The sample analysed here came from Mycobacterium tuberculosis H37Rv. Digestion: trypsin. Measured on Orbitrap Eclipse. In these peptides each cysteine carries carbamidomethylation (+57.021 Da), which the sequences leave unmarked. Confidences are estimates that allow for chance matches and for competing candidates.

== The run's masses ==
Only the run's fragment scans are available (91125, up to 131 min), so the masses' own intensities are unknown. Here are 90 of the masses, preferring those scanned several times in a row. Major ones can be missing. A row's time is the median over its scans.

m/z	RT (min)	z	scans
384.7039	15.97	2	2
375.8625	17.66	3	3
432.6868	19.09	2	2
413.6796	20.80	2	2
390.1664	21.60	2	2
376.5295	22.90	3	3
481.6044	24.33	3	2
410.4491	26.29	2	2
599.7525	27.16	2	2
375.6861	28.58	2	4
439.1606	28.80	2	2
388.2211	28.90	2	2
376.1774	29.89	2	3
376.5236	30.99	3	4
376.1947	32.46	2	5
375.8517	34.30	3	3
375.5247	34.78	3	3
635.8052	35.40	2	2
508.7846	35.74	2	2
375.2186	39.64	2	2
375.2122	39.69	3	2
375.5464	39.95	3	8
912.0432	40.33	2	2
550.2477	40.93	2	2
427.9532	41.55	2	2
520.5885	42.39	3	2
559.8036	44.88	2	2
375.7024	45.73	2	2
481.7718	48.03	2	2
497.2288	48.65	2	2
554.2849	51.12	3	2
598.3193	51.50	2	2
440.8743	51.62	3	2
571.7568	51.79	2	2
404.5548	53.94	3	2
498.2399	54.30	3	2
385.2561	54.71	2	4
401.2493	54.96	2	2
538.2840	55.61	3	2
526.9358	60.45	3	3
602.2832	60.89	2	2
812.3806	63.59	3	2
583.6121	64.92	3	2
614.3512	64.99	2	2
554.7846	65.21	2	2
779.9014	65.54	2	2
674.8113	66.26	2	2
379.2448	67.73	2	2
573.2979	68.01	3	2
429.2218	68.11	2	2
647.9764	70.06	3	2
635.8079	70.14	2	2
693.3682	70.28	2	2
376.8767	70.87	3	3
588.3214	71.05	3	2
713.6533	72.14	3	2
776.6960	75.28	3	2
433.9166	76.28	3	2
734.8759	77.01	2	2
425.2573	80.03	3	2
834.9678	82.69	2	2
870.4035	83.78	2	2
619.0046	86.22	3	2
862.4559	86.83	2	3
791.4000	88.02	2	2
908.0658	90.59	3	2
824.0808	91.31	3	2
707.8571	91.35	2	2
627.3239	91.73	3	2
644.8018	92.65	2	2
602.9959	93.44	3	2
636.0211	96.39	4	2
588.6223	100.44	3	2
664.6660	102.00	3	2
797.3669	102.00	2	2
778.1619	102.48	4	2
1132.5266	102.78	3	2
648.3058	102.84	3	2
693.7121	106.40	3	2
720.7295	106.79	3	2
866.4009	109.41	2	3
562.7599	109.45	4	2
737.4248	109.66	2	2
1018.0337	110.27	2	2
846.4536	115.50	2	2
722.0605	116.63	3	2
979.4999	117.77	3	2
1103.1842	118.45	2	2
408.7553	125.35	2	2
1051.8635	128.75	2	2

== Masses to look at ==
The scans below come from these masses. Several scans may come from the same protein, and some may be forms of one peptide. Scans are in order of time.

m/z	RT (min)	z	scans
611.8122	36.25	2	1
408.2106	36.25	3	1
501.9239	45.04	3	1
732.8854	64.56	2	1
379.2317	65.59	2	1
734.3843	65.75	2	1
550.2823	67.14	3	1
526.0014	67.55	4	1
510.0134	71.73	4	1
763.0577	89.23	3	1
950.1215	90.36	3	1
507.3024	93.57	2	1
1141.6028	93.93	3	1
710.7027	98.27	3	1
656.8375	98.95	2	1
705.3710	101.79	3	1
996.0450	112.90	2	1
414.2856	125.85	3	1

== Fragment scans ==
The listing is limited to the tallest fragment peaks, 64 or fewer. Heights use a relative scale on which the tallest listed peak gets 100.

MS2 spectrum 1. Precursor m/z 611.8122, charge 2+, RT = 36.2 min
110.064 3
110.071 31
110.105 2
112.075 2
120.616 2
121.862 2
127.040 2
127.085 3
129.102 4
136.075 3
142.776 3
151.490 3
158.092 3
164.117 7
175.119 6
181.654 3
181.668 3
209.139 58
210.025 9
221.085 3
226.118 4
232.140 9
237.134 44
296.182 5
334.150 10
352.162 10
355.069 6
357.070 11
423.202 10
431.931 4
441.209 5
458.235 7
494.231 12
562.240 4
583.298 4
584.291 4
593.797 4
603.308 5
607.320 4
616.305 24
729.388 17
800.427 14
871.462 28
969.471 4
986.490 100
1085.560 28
First choice: HVDAAIGTPEGR
Match confidence: near certain
Protein: Probable epoxide hydrolase EphC (Epoxide hydratase) (ephC, O06576)
Peaks accounted for:
  175.119 y1
  232.140 y2
  458.235 y4
  616.305 y6
  729.388 y7
  800.427 y8
  871.462 y9
  986.490 y10
  1085.560 y11
  237.134 b2
  352.162 b3
  423.202 b4
  494.231 b5
  607.320 b6
  158.092 y1-NH3
  441.209 y4-NH3
  969.471 y10-NH3
  334.150 b3-H2O
  209.139 a2
  110.071 H immonium

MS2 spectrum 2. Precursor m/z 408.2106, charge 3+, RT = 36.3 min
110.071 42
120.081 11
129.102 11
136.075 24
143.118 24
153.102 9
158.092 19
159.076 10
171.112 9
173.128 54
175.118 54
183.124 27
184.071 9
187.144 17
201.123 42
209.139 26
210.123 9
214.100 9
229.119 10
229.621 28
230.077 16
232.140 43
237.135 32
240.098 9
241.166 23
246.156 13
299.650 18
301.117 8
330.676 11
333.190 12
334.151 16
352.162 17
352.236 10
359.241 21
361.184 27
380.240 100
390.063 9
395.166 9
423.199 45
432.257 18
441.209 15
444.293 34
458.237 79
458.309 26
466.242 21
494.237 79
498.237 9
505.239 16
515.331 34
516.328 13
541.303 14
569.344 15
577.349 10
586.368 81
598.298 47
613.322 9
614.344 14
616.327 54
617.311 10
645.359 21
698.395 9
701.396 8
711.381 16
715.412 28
The same neutral mass as scan 1, in a different charge state and at about the same time. Recurring here: scan 1's b2, b3, b4, b5, y1, y2 and y4.
First choice: HVDAAIGTPEGR
Match confidence: near certain
Protein: Probable epoxide hydrolase EphC (Epoxide hydratase) (ephC, O06576)
Peaks accounted for:
  175.118 y1
  232.140 y2
  361.184 y3
  458.237 y4
  229.621 y4(2+)
  237.135 b2
  352.162 b3
  423.199 b4
  494.237 b5
  158.092 y1-NH3
  441.209 y4-NH3
  598.298 y6-H2O
  299.650 y6-H2O(2+)
  711.381 y7-H2O
  334.151 b3-H2O
  209.139 a2
  466.242 a5
  110.071 H immonium
Likely interfering peptide: NDAAGVLR/2 at m/z 408.22, with b2 230.077, b3 301.117, y4 444.293, y5 515.331, y6 586.368, y7 701.396

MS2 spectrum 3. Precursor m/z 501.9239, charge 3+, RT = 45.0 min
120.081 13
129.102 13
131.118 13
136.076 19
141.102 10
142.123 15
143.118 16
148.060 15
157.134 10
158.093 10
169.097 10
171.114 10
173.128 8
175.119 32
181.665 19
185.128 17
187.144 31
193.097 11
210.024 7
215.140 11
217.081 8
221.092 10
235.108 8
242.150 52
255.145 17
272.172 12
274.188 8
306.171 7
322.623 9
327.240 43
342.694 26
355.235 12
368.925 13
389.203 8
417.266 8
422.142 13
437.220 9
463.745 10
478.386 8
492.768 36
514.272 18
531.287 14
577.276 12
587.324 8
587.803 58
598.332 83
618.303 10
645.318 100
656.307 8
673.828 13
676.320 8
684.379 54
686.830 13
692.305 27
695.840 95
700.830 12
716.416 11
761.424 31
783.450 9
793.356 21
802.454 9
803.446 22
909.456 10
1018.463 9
First choice: ITDFTGRDPTQPR
Match confidence: near certain
Protein: Uncharacterized protein Rv2242 (Rv2242, P9WPH5)
Peaks accounted for:
  175.119 y1
  272.172 y2
  598.332 y5
  463.745 y8(2+)
  514.272 y9(2+)
  587.803 y10(2+)
  645.318 y11(2+)
  695.840 y12(2+)
  215.140 b2
  158.093 y1-NH3
  255.145 y2-NH3
  909.456 y8-NH3
  686.830 y12-H2O(2+)
  187.144 a2
  217.081 internal-TD
  120.081 F immonium

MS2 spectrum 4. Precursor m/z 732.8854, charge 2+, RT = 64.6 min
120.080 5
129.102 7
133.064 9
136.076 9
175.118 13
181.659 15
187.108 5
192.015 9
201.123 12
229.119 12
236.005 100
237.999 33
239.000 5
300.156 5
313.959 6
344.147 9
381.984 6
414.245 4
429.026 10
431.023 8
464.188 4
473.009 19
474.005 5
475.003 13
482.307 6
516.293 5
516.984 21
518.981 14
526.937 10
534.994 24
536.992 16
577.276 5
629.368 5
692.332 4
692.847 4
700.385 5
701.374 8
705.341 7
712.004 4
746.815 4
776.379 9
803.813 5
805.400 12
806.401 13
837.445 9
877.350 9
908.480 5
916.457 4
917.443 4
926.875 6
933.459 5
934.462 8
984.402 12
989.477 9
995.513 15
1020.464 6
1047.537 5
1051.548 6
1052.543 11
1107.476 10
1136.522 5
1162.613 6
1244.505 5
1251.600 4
First choice: LADAVSAHMSPPLR
Match confidence: very likely
Protein: Probable cystathionine beta-synthase Rv1077 (cbs, P9WP51)
Peaks accounted for:
  175.118 y1
  482.307 y4
  700.385 y6
  837.445 y7
  908.480 y8
  995.513 y9
  300.156 b3

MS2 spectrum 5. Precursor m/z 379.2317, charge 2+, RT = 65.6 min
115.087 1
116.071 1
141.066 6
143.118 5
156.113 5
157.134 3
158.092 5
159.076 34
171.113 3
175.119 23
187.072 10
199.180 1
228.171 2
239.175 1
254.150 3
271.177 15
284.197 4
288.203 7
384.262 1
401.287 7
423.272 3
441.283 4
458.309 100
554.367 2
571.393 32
First choice: DAIGILR
Match confidence: near certain
Protein: Probable cystathionine beta-synthase Rv1077 (cbs, P9WP51)
Peaks accounted for:
  175.119 y1
  288.203 y2
  401.287 y3
  458.309 y4
  571.393 y5
  187.072 b2
  158.092 y1-NH3
  271.177 y2-NH3
  384.262 y3-NH3
  441.283 y4-NH3
  554.367 y5-NH3
  159.076 a2
  143.118 internal-IG-CO
  171.113 internal-IG
  284.197 internal-IGI

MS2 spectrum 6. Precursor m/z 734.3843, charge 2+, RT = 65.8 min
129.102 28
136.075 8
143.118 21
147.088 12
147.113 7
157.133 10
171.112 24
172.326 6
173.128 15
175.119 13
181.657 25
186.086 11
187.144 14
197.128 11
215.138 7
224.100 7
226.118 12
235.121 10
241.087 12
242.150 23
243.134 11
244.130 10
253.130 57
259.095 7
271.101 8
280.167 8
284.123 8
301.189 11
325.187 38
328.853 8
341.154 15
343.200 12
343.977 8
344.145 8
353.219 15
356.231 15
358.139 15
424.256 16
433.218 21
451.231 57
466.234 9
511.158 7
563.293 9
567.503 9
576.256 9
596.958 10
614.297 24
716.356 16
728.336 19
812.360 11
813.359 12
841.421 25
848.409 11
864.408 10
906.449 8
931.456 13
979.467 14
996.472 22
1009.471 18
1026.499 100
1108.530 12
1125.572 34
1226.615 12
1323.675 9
First choice: VAATVGQLNYPTPH
Match confidence: near certain
Protein: Uncharacterized protein Rv2242 (Rv2242, P9WPH5)
Peaks accounted for:
  253.130 y2
  451.231 y4
  614.297 y5
  728.336 y6
  841.421 y7
  1026.499 y9
  1125.572 y10
  563.293 y10(2+)
  1226.615 y11
  171.112 b2
  242.150 b3
  343.200 b4
  235.121 y2-H2O
  433.218 y4-H2O
  1009.471 y9-NH3
  1108.530 y10-NH3
  325.187 b4-H2O
  424.256 b5-H2O
  143.118 a2
  186.086 internal-GQ
  226.118 internal-AAT-H2O
  244.130 internal-AAT
  136.075 Y immonium

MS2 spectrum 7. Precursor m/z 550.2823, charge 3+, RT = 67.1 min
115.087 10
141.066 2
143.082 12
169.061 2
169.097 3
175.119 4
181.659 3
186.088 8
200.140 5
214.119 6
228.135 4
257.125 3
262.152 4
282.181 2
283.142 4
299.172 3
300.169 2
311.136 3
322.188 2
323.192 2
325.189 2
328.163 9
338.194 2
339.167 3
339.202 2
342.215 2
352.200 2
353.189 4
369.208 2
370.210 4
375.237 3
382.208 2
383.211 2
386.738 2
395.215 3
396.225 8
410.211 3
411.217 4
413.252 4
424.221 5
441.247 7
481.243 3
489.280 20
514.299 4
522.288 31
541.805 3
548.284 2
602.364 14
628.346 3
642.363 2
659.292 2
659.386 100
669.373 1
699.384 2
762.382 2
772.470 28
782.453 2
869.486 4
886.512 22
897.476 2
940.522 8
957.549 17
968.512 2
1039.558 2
First choice: YRDIVDSTANPLER
Match confidence: very likely
Protein: HTH-type transcriptional repressor KstR2 (kstR2, P9WMB9)
Peaks accounted for:
  175.119 y1
  514.299 y4
  628.346 y5
  699.384 y6
  548.284 b4
  762.382 b6
Likely interfering peptide: AAANLGINLSR/2 at m/z 550.31, with b2 143.082, b3 214.119, y2 262.152, b4 328.163, y3 375.237, b5 441.247, y4 489.280, y5 602.364, y6 659.386, y7 772.470, y8 886.512, y9 957.549

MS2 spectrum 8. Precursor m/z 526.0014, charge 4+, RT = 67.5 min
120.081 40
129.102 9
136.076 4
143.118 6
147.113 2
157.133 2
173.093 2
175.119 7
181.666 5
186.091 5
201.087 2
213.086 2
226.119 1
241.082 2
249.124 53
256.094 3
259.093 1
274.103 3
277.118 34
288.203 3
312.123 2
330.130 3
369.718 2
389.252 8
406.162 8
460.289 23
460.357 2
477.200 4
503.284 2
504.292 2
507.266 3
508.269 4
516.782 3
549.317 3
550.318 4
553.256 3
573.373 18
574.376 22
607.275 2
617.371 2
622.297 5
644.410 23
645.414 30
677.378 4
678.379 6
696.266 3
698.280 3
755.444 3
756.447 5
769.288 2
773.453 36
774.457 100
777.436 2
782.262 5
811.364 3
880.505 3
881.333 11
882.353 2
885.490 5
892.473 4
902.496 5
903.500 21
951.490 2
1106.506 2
First choice: no reliable match
Seems to contain ions of: FEEALATIR/2 at m/z 525.29, with y1 175.119, b2 277.118, y2 288.203, y3 389.252, b3 406.162, y4 460.289, b4 477.200, y5 573.373, y6 644.410, y7 773.453, y8 902.496

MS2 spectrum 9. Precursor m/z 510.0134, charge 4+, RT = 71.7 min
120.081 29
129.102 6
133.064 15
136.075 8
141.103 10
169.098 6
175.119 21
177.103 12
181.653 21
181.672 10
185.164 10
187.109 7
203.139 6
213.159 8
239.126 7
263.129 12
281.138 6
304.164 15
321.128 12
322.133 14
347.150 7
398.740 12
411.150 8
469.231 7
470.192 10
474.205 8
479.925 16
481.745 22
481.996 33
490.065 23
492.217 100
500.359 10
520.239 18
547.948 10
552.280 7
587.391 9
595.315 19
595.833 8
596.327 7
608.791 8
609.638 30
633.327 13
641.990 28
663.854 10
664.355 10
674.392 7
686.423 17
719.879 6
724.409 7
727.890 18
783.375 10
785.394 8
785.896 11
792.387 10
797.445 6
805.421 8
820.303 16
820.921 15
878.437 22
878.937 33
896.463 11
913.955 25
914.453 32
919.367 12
First choice: IPADADQHERPVIFLCR
Match confidence: near certain
Protein: Phosphoribosylglycinamide formyltransferase (purT, A0A654TLG8)
Peaks accounted for:
  175.119 y1
  663.854 y10(2+)
  727.890 y11(2+)
  785.394 y12(2+)
  820.921 y13(2+)
  878.437 y14(2+)
  913.955 y15(2+)
  609.638 y15(3+)
  641.990 y16(3+)
  481.745 y16(4+)
  470.192 internal-PADAD
  120.081 F immonium
  481.996 y16(4+) isotope
  664.355 y10(2+) isotope
  785.896 y12(2+) isotope
  878.937 y14(2+) isotope
  914.453 y15(2+) isotope

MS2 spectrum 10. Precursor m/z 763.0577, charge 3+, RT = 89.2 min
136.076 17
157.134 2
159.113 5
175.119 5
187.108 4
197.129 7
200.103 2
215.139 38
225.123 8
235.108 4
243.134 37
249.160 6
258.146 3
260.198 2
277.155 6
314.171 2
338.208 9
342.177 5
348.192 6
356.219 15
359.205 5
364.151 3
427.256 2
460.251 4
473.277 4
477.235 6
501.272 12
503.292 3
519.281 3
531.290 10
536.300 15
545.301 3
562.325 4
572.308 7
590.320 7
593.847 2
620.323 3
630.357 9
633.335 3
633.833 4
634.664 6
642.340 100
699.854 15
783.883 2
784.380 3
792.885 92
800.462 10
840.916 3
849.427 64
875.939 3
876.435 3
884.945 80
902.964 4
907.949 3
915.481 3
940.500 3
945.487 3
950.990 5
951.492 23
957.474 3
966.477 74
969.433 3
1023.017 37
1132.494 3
First choice: ELLYAIGEDPDRDGLVATPSR
Match confidence: near certain
Protein: GTP cyclohydrolase 1 (folE, P9WN57)
Peaks accounted for:
  175.119 y1
  359.205 y3
  460.251 y4
  531.290 y5
  630.357 y6
  800.462 y8
  536.300 y10(2+)
  642.340 y12(2+)
  699.854 y13(2+)
  792.885 y15(2+)
  849.427 y16(2+)
  884.945 y17(2+)
  966.477 y18(2+)
  1023.017 y19(2+)
  243.134 b2
  356.219 b3
  519.281 b4
  590.320 b5
  342.177 y3-NH3
  633.335 y12-H2O(2+)
  783.883 y15-H2O(2+)
  840.916 y16-NH3(2+)
  875.939 y17-H2O(2+)
  876.435 y17-NH3(2+)
  957.474 y18-H2O(2+)
  225.123 b2-H2O
  338.208 b3-H2O
  501.272 b4-H2O
  572.308 b5-H2O
  215.139 a2
  562.325 a5
  235.108 internal-YA
  249.160 internal-LY-CO
  277.155 internal-LY
  348.192 internal-LYA
  136.076 Y immonium
  633.833 y12-H2O(2+) isotope
  784.380 y15-H2O(2+) isotope

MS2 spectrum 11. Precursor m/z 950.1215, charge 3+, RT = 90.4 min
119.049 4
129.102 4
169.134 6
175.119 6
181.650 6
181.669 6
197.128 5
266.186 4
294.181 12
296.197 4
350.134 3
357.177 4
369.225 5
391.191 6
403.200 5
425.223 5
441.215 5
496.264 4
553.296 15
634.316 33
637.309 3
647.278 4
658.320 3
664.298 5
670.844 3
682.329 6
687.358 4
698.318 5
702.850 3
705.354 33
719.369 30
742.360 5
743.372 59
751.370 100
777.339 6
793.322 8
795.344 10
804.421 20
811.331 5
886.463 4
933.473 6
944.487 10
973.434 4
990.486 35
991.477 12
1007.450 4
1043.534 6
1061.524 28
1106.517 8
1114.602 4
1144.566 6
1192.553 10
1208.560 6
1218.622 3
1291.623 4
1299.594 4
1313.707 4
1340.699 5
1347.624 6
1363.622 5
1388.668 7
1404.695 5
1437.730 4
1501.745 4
First choice: EYGVSQM(ox)PVVGAEPPVMAGEVAGSVSER
Match confidence: near certain
Protein: Probable cystathionine beta-synthase Rv1077 (cbs, P9WP51)
Peaks accounted for:
  175.119 y1
  391.191 y3
  634.316 y6
  705.354 y7
  804.421 y8
  933.473 y9
  990.486 y10
  1061.524 y11
  1192.553 y12
  1291.623 y13
  1388.668 y14
  743.372 y15(2+)
  350.134 b3
  664.298 b6
  811.331 b7
  1007.450 b9
  1106.517 b10
  1363.622 b13
  637.309 y13-H2O(2+)
  793.322 b7-H2O
  169.134 internal-PV-CO
  197.128 internal-PV
  294.181 internal-PPV
  296.197 internal-PVV
  357.177 internal-VGAE
  425.223 internal-PPVM
  553.296 internal-PVVGAE

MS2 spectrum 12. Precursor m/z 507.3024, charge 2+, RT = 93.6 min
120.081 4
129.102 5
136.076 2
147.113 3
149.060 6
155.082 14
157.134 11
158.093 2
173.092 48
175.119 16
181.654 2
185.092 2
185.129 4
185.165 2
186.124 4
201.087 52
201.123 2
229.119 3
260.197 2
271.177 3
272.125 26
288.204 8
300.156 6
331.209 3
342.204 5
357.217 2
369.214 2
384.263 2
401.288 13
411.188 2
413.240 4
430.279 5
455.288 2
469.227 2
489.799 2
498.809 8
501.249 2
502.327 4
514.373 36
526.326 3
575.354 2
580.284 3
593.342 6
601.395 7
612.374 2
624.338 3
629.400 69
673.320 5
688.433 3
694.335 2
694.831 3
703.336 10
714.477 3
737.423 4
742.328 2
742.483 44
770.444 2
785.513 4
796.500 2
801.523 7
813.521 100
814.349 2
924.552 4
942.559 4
First choice: AEALDLILR
Match confidence: near certain
Protein: GTP cyclohydrolase 1 (folE, P9WN57)
Peaks accounted for:
  175.119 y1
  288.204 y2
  401.288 y3
  514.373 y4
  629.400 y5
  742.483 y6
  813.521 y7
  942.559 y8
  201.087 b2
  272.125 b3
  158.093 y1-NH3
  271.177 y2-NH3
  384.263 y3-NH3
  612.374 y5-NH3
  796.500 y7-NH3
  924.552 y8-H2O
  173.092 a2
  157.134 internal-AL-CO
  185.129 internal-AL
  201.123 internal-LD-CO
  229.119 internal-LD
  300.156 internal-ALD
  342.204 internal-LDL
  413.240 internal-ALDL
  455.288 internal-LDLI
Likely interfering peptide: QTALVELLK/2 at m/z 507.81, with y1 147.113, y2 260.197, y4 502.327, y5 601.395, y6 714.477, y7 785.513

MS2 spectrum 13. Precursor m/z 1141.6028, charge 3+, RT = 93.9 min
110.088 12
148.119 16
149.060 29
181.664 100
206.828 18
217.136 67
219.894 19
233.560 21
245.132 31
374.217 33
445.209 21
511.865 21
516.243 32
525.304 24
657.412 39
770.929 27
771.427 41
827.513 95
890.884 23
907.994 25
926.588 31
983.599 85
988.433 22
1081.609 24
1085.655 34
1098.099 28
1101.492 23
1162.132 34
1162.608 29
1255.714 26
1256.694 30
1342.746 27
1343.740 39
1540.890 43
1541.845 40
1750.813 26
First choice: MIEAAEASGQLKPGGTIVEPTSGNTGVGLALVAQR
Match confidence: very likely
Protein: Probable cystathionine beta-synthase Rv1077 (cbs, P9WP51)
Peaks accounted for:
  374.217 y3
  657.412 y6
  827.513 y8
  926.588 y9
  983.599 y10
  1255.714 y13
  1342.746 y14
  770.929 y16(2+)
  245.132 b2
  445.209 b4
  516.243 b5
  988.433 b10
  217.136 a2
  525.304 internal-PGGTIV
  771.427 y16(2+) isotope
  1343.740 y14 isotope

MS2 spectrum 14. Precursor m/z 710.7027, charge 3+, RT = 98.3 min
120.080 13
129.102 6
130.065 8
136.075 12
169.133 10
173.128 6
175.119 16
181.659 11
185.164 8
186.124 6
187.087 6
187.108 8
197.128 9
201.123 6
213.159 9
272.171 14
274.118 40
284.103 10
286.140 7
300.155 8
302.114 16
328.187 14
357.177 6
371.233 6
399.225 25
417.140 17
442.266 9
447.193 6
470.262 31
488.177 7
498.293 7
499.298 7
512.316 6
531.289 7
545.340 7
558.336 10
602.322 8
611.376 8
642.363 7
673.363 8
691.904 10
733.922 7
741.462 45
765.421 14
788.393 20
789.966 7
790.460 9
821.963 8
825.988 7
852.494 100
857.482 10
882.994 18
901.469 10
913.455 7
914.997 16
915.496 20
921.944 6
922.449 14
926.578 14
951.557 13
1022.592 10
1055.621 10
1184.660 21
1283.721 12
First choice: DWDALM(ox)VVEEGKPVGVITR
Match confidence: near certain
Protein: Probable cystathionine beta-synthase Rv1077 (cbs, P9WP51)
Peaks accounted for:
  175.119 y1
  545.340 y5
  741.462 y7
  371.233 y7(2+)
  926.578 y9
  1055.621 y10
  1184.660 y11
  1283.721 y12
  691.904 y13(2+)
  765.421 y14(2+)
  821.963 y15(2+)
  857.482 y16(2+)
  914.997 y17(2+)
  302.114 b2
  417.140 b3
  488.177 b4
  186.124 y3-H2O(2+)
  789.966 y15-CH4SO(2+)
  882.994 y17-CH4SO(2+)
  284.103 b2-H2O
  274.118 a2
  300.155 internal-DAL
  447.193 internal-DALM(ox)
  915.496 y17(2+) isotope
Likely interfering peptide: DVLAAVPGLPVVDR/2 at m/z 710.91, with b3 328.187, b4 399.225, b5 470.262, y8 852.494, y9 951.557

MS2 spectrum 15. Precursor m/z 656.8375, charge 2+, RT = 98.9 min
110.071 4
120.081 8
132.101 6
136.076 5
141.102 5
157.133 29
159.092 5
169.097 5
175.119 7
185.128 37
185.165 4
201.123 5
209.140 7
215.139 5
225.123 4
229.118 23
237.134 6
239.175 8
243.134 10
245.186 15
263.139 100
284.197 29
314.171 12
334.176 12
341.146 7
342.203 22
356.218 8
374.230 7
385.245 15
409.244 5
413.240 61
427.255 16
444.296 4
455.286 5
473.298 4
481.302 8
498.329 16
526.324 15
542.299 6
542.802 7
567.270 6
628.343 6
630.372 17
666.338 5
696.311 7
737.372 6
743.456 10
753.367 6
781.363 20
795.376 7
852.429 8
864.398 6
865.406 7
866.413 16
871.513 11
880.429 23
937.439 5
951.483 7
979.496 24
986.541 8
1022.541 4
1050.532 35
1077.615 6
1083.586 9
First choice: LAESGWHVVAPF
Match confidence: near certain
Protein: Probable epoxide hydrolase EphC (Epoxide hydratase) (ephC, O06576)
Peaks accounted for:
  263.139 y2
  334.176 y3
  185.128 b2
  314.171 b3
  781.363 b7
  880.429 b8
  979.496 b9
  1050.532 b10
  157.133 a2
  753.367 a7
  1022.541 a10
  110.071 H immonium
  120.081 F immonium
  159.092 W immonium

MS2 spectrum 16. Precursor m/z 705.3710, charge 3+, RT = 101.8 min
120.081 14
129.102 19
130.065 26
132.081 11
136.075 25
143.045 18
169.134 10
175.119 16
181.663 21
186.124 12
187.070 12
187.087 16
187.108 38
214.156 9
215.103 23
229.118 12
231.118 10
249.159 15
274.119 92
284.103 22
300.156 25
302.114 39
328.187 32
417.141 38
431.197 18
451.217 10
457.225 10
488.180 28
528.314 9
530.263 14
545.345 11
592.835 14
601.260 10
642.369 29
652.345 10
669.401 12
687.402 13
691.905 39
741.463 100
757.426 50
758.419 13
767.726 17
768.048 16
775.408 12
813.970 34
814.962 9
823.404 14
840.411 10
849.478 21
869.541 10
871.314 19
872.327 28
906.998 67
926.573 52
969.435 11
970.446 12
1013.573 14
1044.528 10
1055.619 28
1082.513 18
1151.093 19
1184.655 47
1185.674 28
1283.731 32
Against scan 14, the neutral mass is about 16.00 Da lighter. Shared peaks include scan 14's y1, y5, y7, y9, y10, y11, y12 and y13(2+). Moved by the same mass, divided by the ion's charge: scan 14's y14(2+) to 757.426, y15(2+) to 813.970, y16(2+) to 849.478, y17(2+) to 906.998.
First choice: DWDALMVVEEGKPVGVITR
Match confidence: near certain
Protein: Probable cystathionine beta-synthase Rv1077 (cbs, P9WP51)
Peaks accounted for:
  175.119 y1
  545.345 y5
  741.463 y7
  926.573 y9
  1055.619 y10
  528.314 y10(2+)
  1184.655 y11
  592.835 y11(2+)
  1283.731 y12
  642.369 y12(2+)
  691.905 y13(2+)
  757.426 y14(2+)
  813.970 y15(2+)
  849.478 y16(2+)
  906.998 y17(2+)
  302.114 b2
  417.141 b3
  488.180 b4
  601.260 b5
  186.124 y3-H2O(2+)
  284.103 b2-H2O
  274.119 a2
  187.070 internal-DA
  229.118 internal-VE
  231.118 internal-MV
  300.156 internal-DAL
  328.187 internal-VVE
  431.197 internal-DALM

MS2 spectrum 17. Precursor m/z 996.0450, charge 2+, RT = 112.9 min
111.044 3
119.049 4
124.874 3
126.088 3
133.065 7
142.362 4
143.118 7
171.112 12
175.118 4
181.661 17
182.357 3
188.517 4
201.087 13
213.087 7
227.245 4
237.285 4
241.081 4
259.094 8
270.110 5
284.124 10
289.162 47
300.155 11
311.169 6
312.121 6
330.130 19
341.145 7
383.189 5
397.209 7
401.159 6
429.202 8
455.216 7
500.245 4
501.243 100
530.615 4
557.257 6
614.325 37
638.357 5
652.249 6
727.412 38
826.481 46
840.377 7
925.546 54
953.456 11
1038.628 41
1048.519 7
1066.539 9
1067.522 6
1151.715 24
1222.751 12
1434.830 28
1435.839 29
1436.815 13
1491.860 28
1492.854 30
First choice: VAEEAGPDALIVVLLPDGGR
Match confidence: near certain
Protein: Probable cystathionine beta-synthase Rv1077 (cbs, P9WP51)
Peaks accounted for:
  175.118 y1
  289.162 y3
  501.243 y5
  614.325 y6
  727.412 y7
  826.481 y8
  925.546 y9
  1038.628 y10
  1151.715 y11
  1222.751 y12
  1434.830 y14
  1491.860 y15
  171.112 b2
  300.155 b3
  429.202 b4
  557.257 b6
  840.377 b9
  953.456 b10
  1066.539 b11
  1048.519 b11-H2O
  143.118 a2
  201.087 internal-AE
  213.087 internal-PD
  241.081 internal-EE-H2O
  259.094 internal-EE
  270.110 internal-GPD
  284.124 internal-PDA
  312.121 internal-AEE-H2O
  330.130 internal-AEE
  341.145 internal-AGPD
  397.209 internal-PDAL
  1435.839 y14 isotope
  1492.854 y15 isotope

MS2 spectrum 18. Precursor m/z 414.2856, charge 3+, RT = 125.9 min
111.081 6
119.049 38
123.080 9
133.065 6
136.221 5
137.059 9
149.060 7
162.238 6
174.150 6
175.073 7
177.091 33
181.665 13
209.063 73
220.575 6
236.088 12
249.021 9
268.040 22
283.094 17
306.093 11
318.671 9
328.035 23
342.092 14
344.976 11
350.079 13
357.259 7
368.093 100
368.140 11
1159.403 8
First choice: no peptide assigned

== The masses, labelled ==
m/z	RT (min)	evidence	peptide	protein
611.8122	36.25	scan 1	HVDAAIGTPEGR	ephC
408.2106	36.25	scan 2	HVDAAIGTPEGR	ephC
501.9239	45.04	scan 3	ITDFTGRDPTQPR	Rv2242
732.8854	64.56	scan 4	LADAVSAHMSPPLR	cbs
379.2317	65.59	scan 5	DAIGILR	cbs
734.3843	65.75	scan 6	VAATVGQLNYPTPH	Rv2242
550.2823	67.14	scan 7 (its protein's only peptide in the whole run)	YRDIVDSTANPLER	kstR2 (rests on one peptide)
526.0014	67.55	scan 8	unassigned	-
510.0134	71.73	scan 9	IPADADQHERPVIFLCR	purT
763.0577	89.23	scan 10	ELLYAIGEDPDRDGLVATPSR	folE
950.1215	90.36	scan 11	EYGVSQM(ox)PVVGAEPPVMAGEVAGSVSER	cbs
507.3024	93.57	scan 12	AEALDLILR	folE
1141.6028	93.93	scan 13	MIEAAEASGQLKPGGTIVEPTSGNTGVGLALVAQR	cbs
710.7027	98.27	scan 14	DWDALM(ox)VVEEGKPVGVITR	cbs
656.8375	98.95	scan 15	LAESGWHVVAPF	ephC
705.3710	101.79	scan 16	DWDALMVVEEGKPVGVITR	cbs
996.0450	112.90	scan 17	VAEEAGPDALIVVLLPDGGR	cbs
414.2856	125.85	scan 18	unassigned	-

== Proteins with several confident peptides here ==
- Scans 1, 2 and 15: 2 peptides of Probable epoxide hydrolase EphC (Epoxide hydratase) (ephC, O06576). These scans cover residues 64-75 and 211-222 of its 316 residues.
- Scans 3 and 6: 2 peptides of Uncharacterized protein Rv2242 (Rv2242, P9WPH5). These scans cover residues 382-394 and 401-414 of its 414 residues.
- Scans 4, 5, 11, 13, 14, 16 and 17: 6 peptides of Probable cystathionine beta-synthase Rv1077 (cbs, P9WP51). These scans cover residues 51-85, 280-299, 355-389, 402-415 and 432-450 of its 464 residues.
- Scans 10 and 12: 2 peptides of GTP cyclohydrolase 1 (folE, P9WN57). These scans cover residues 27-47 and 193-201 of its 202 residues.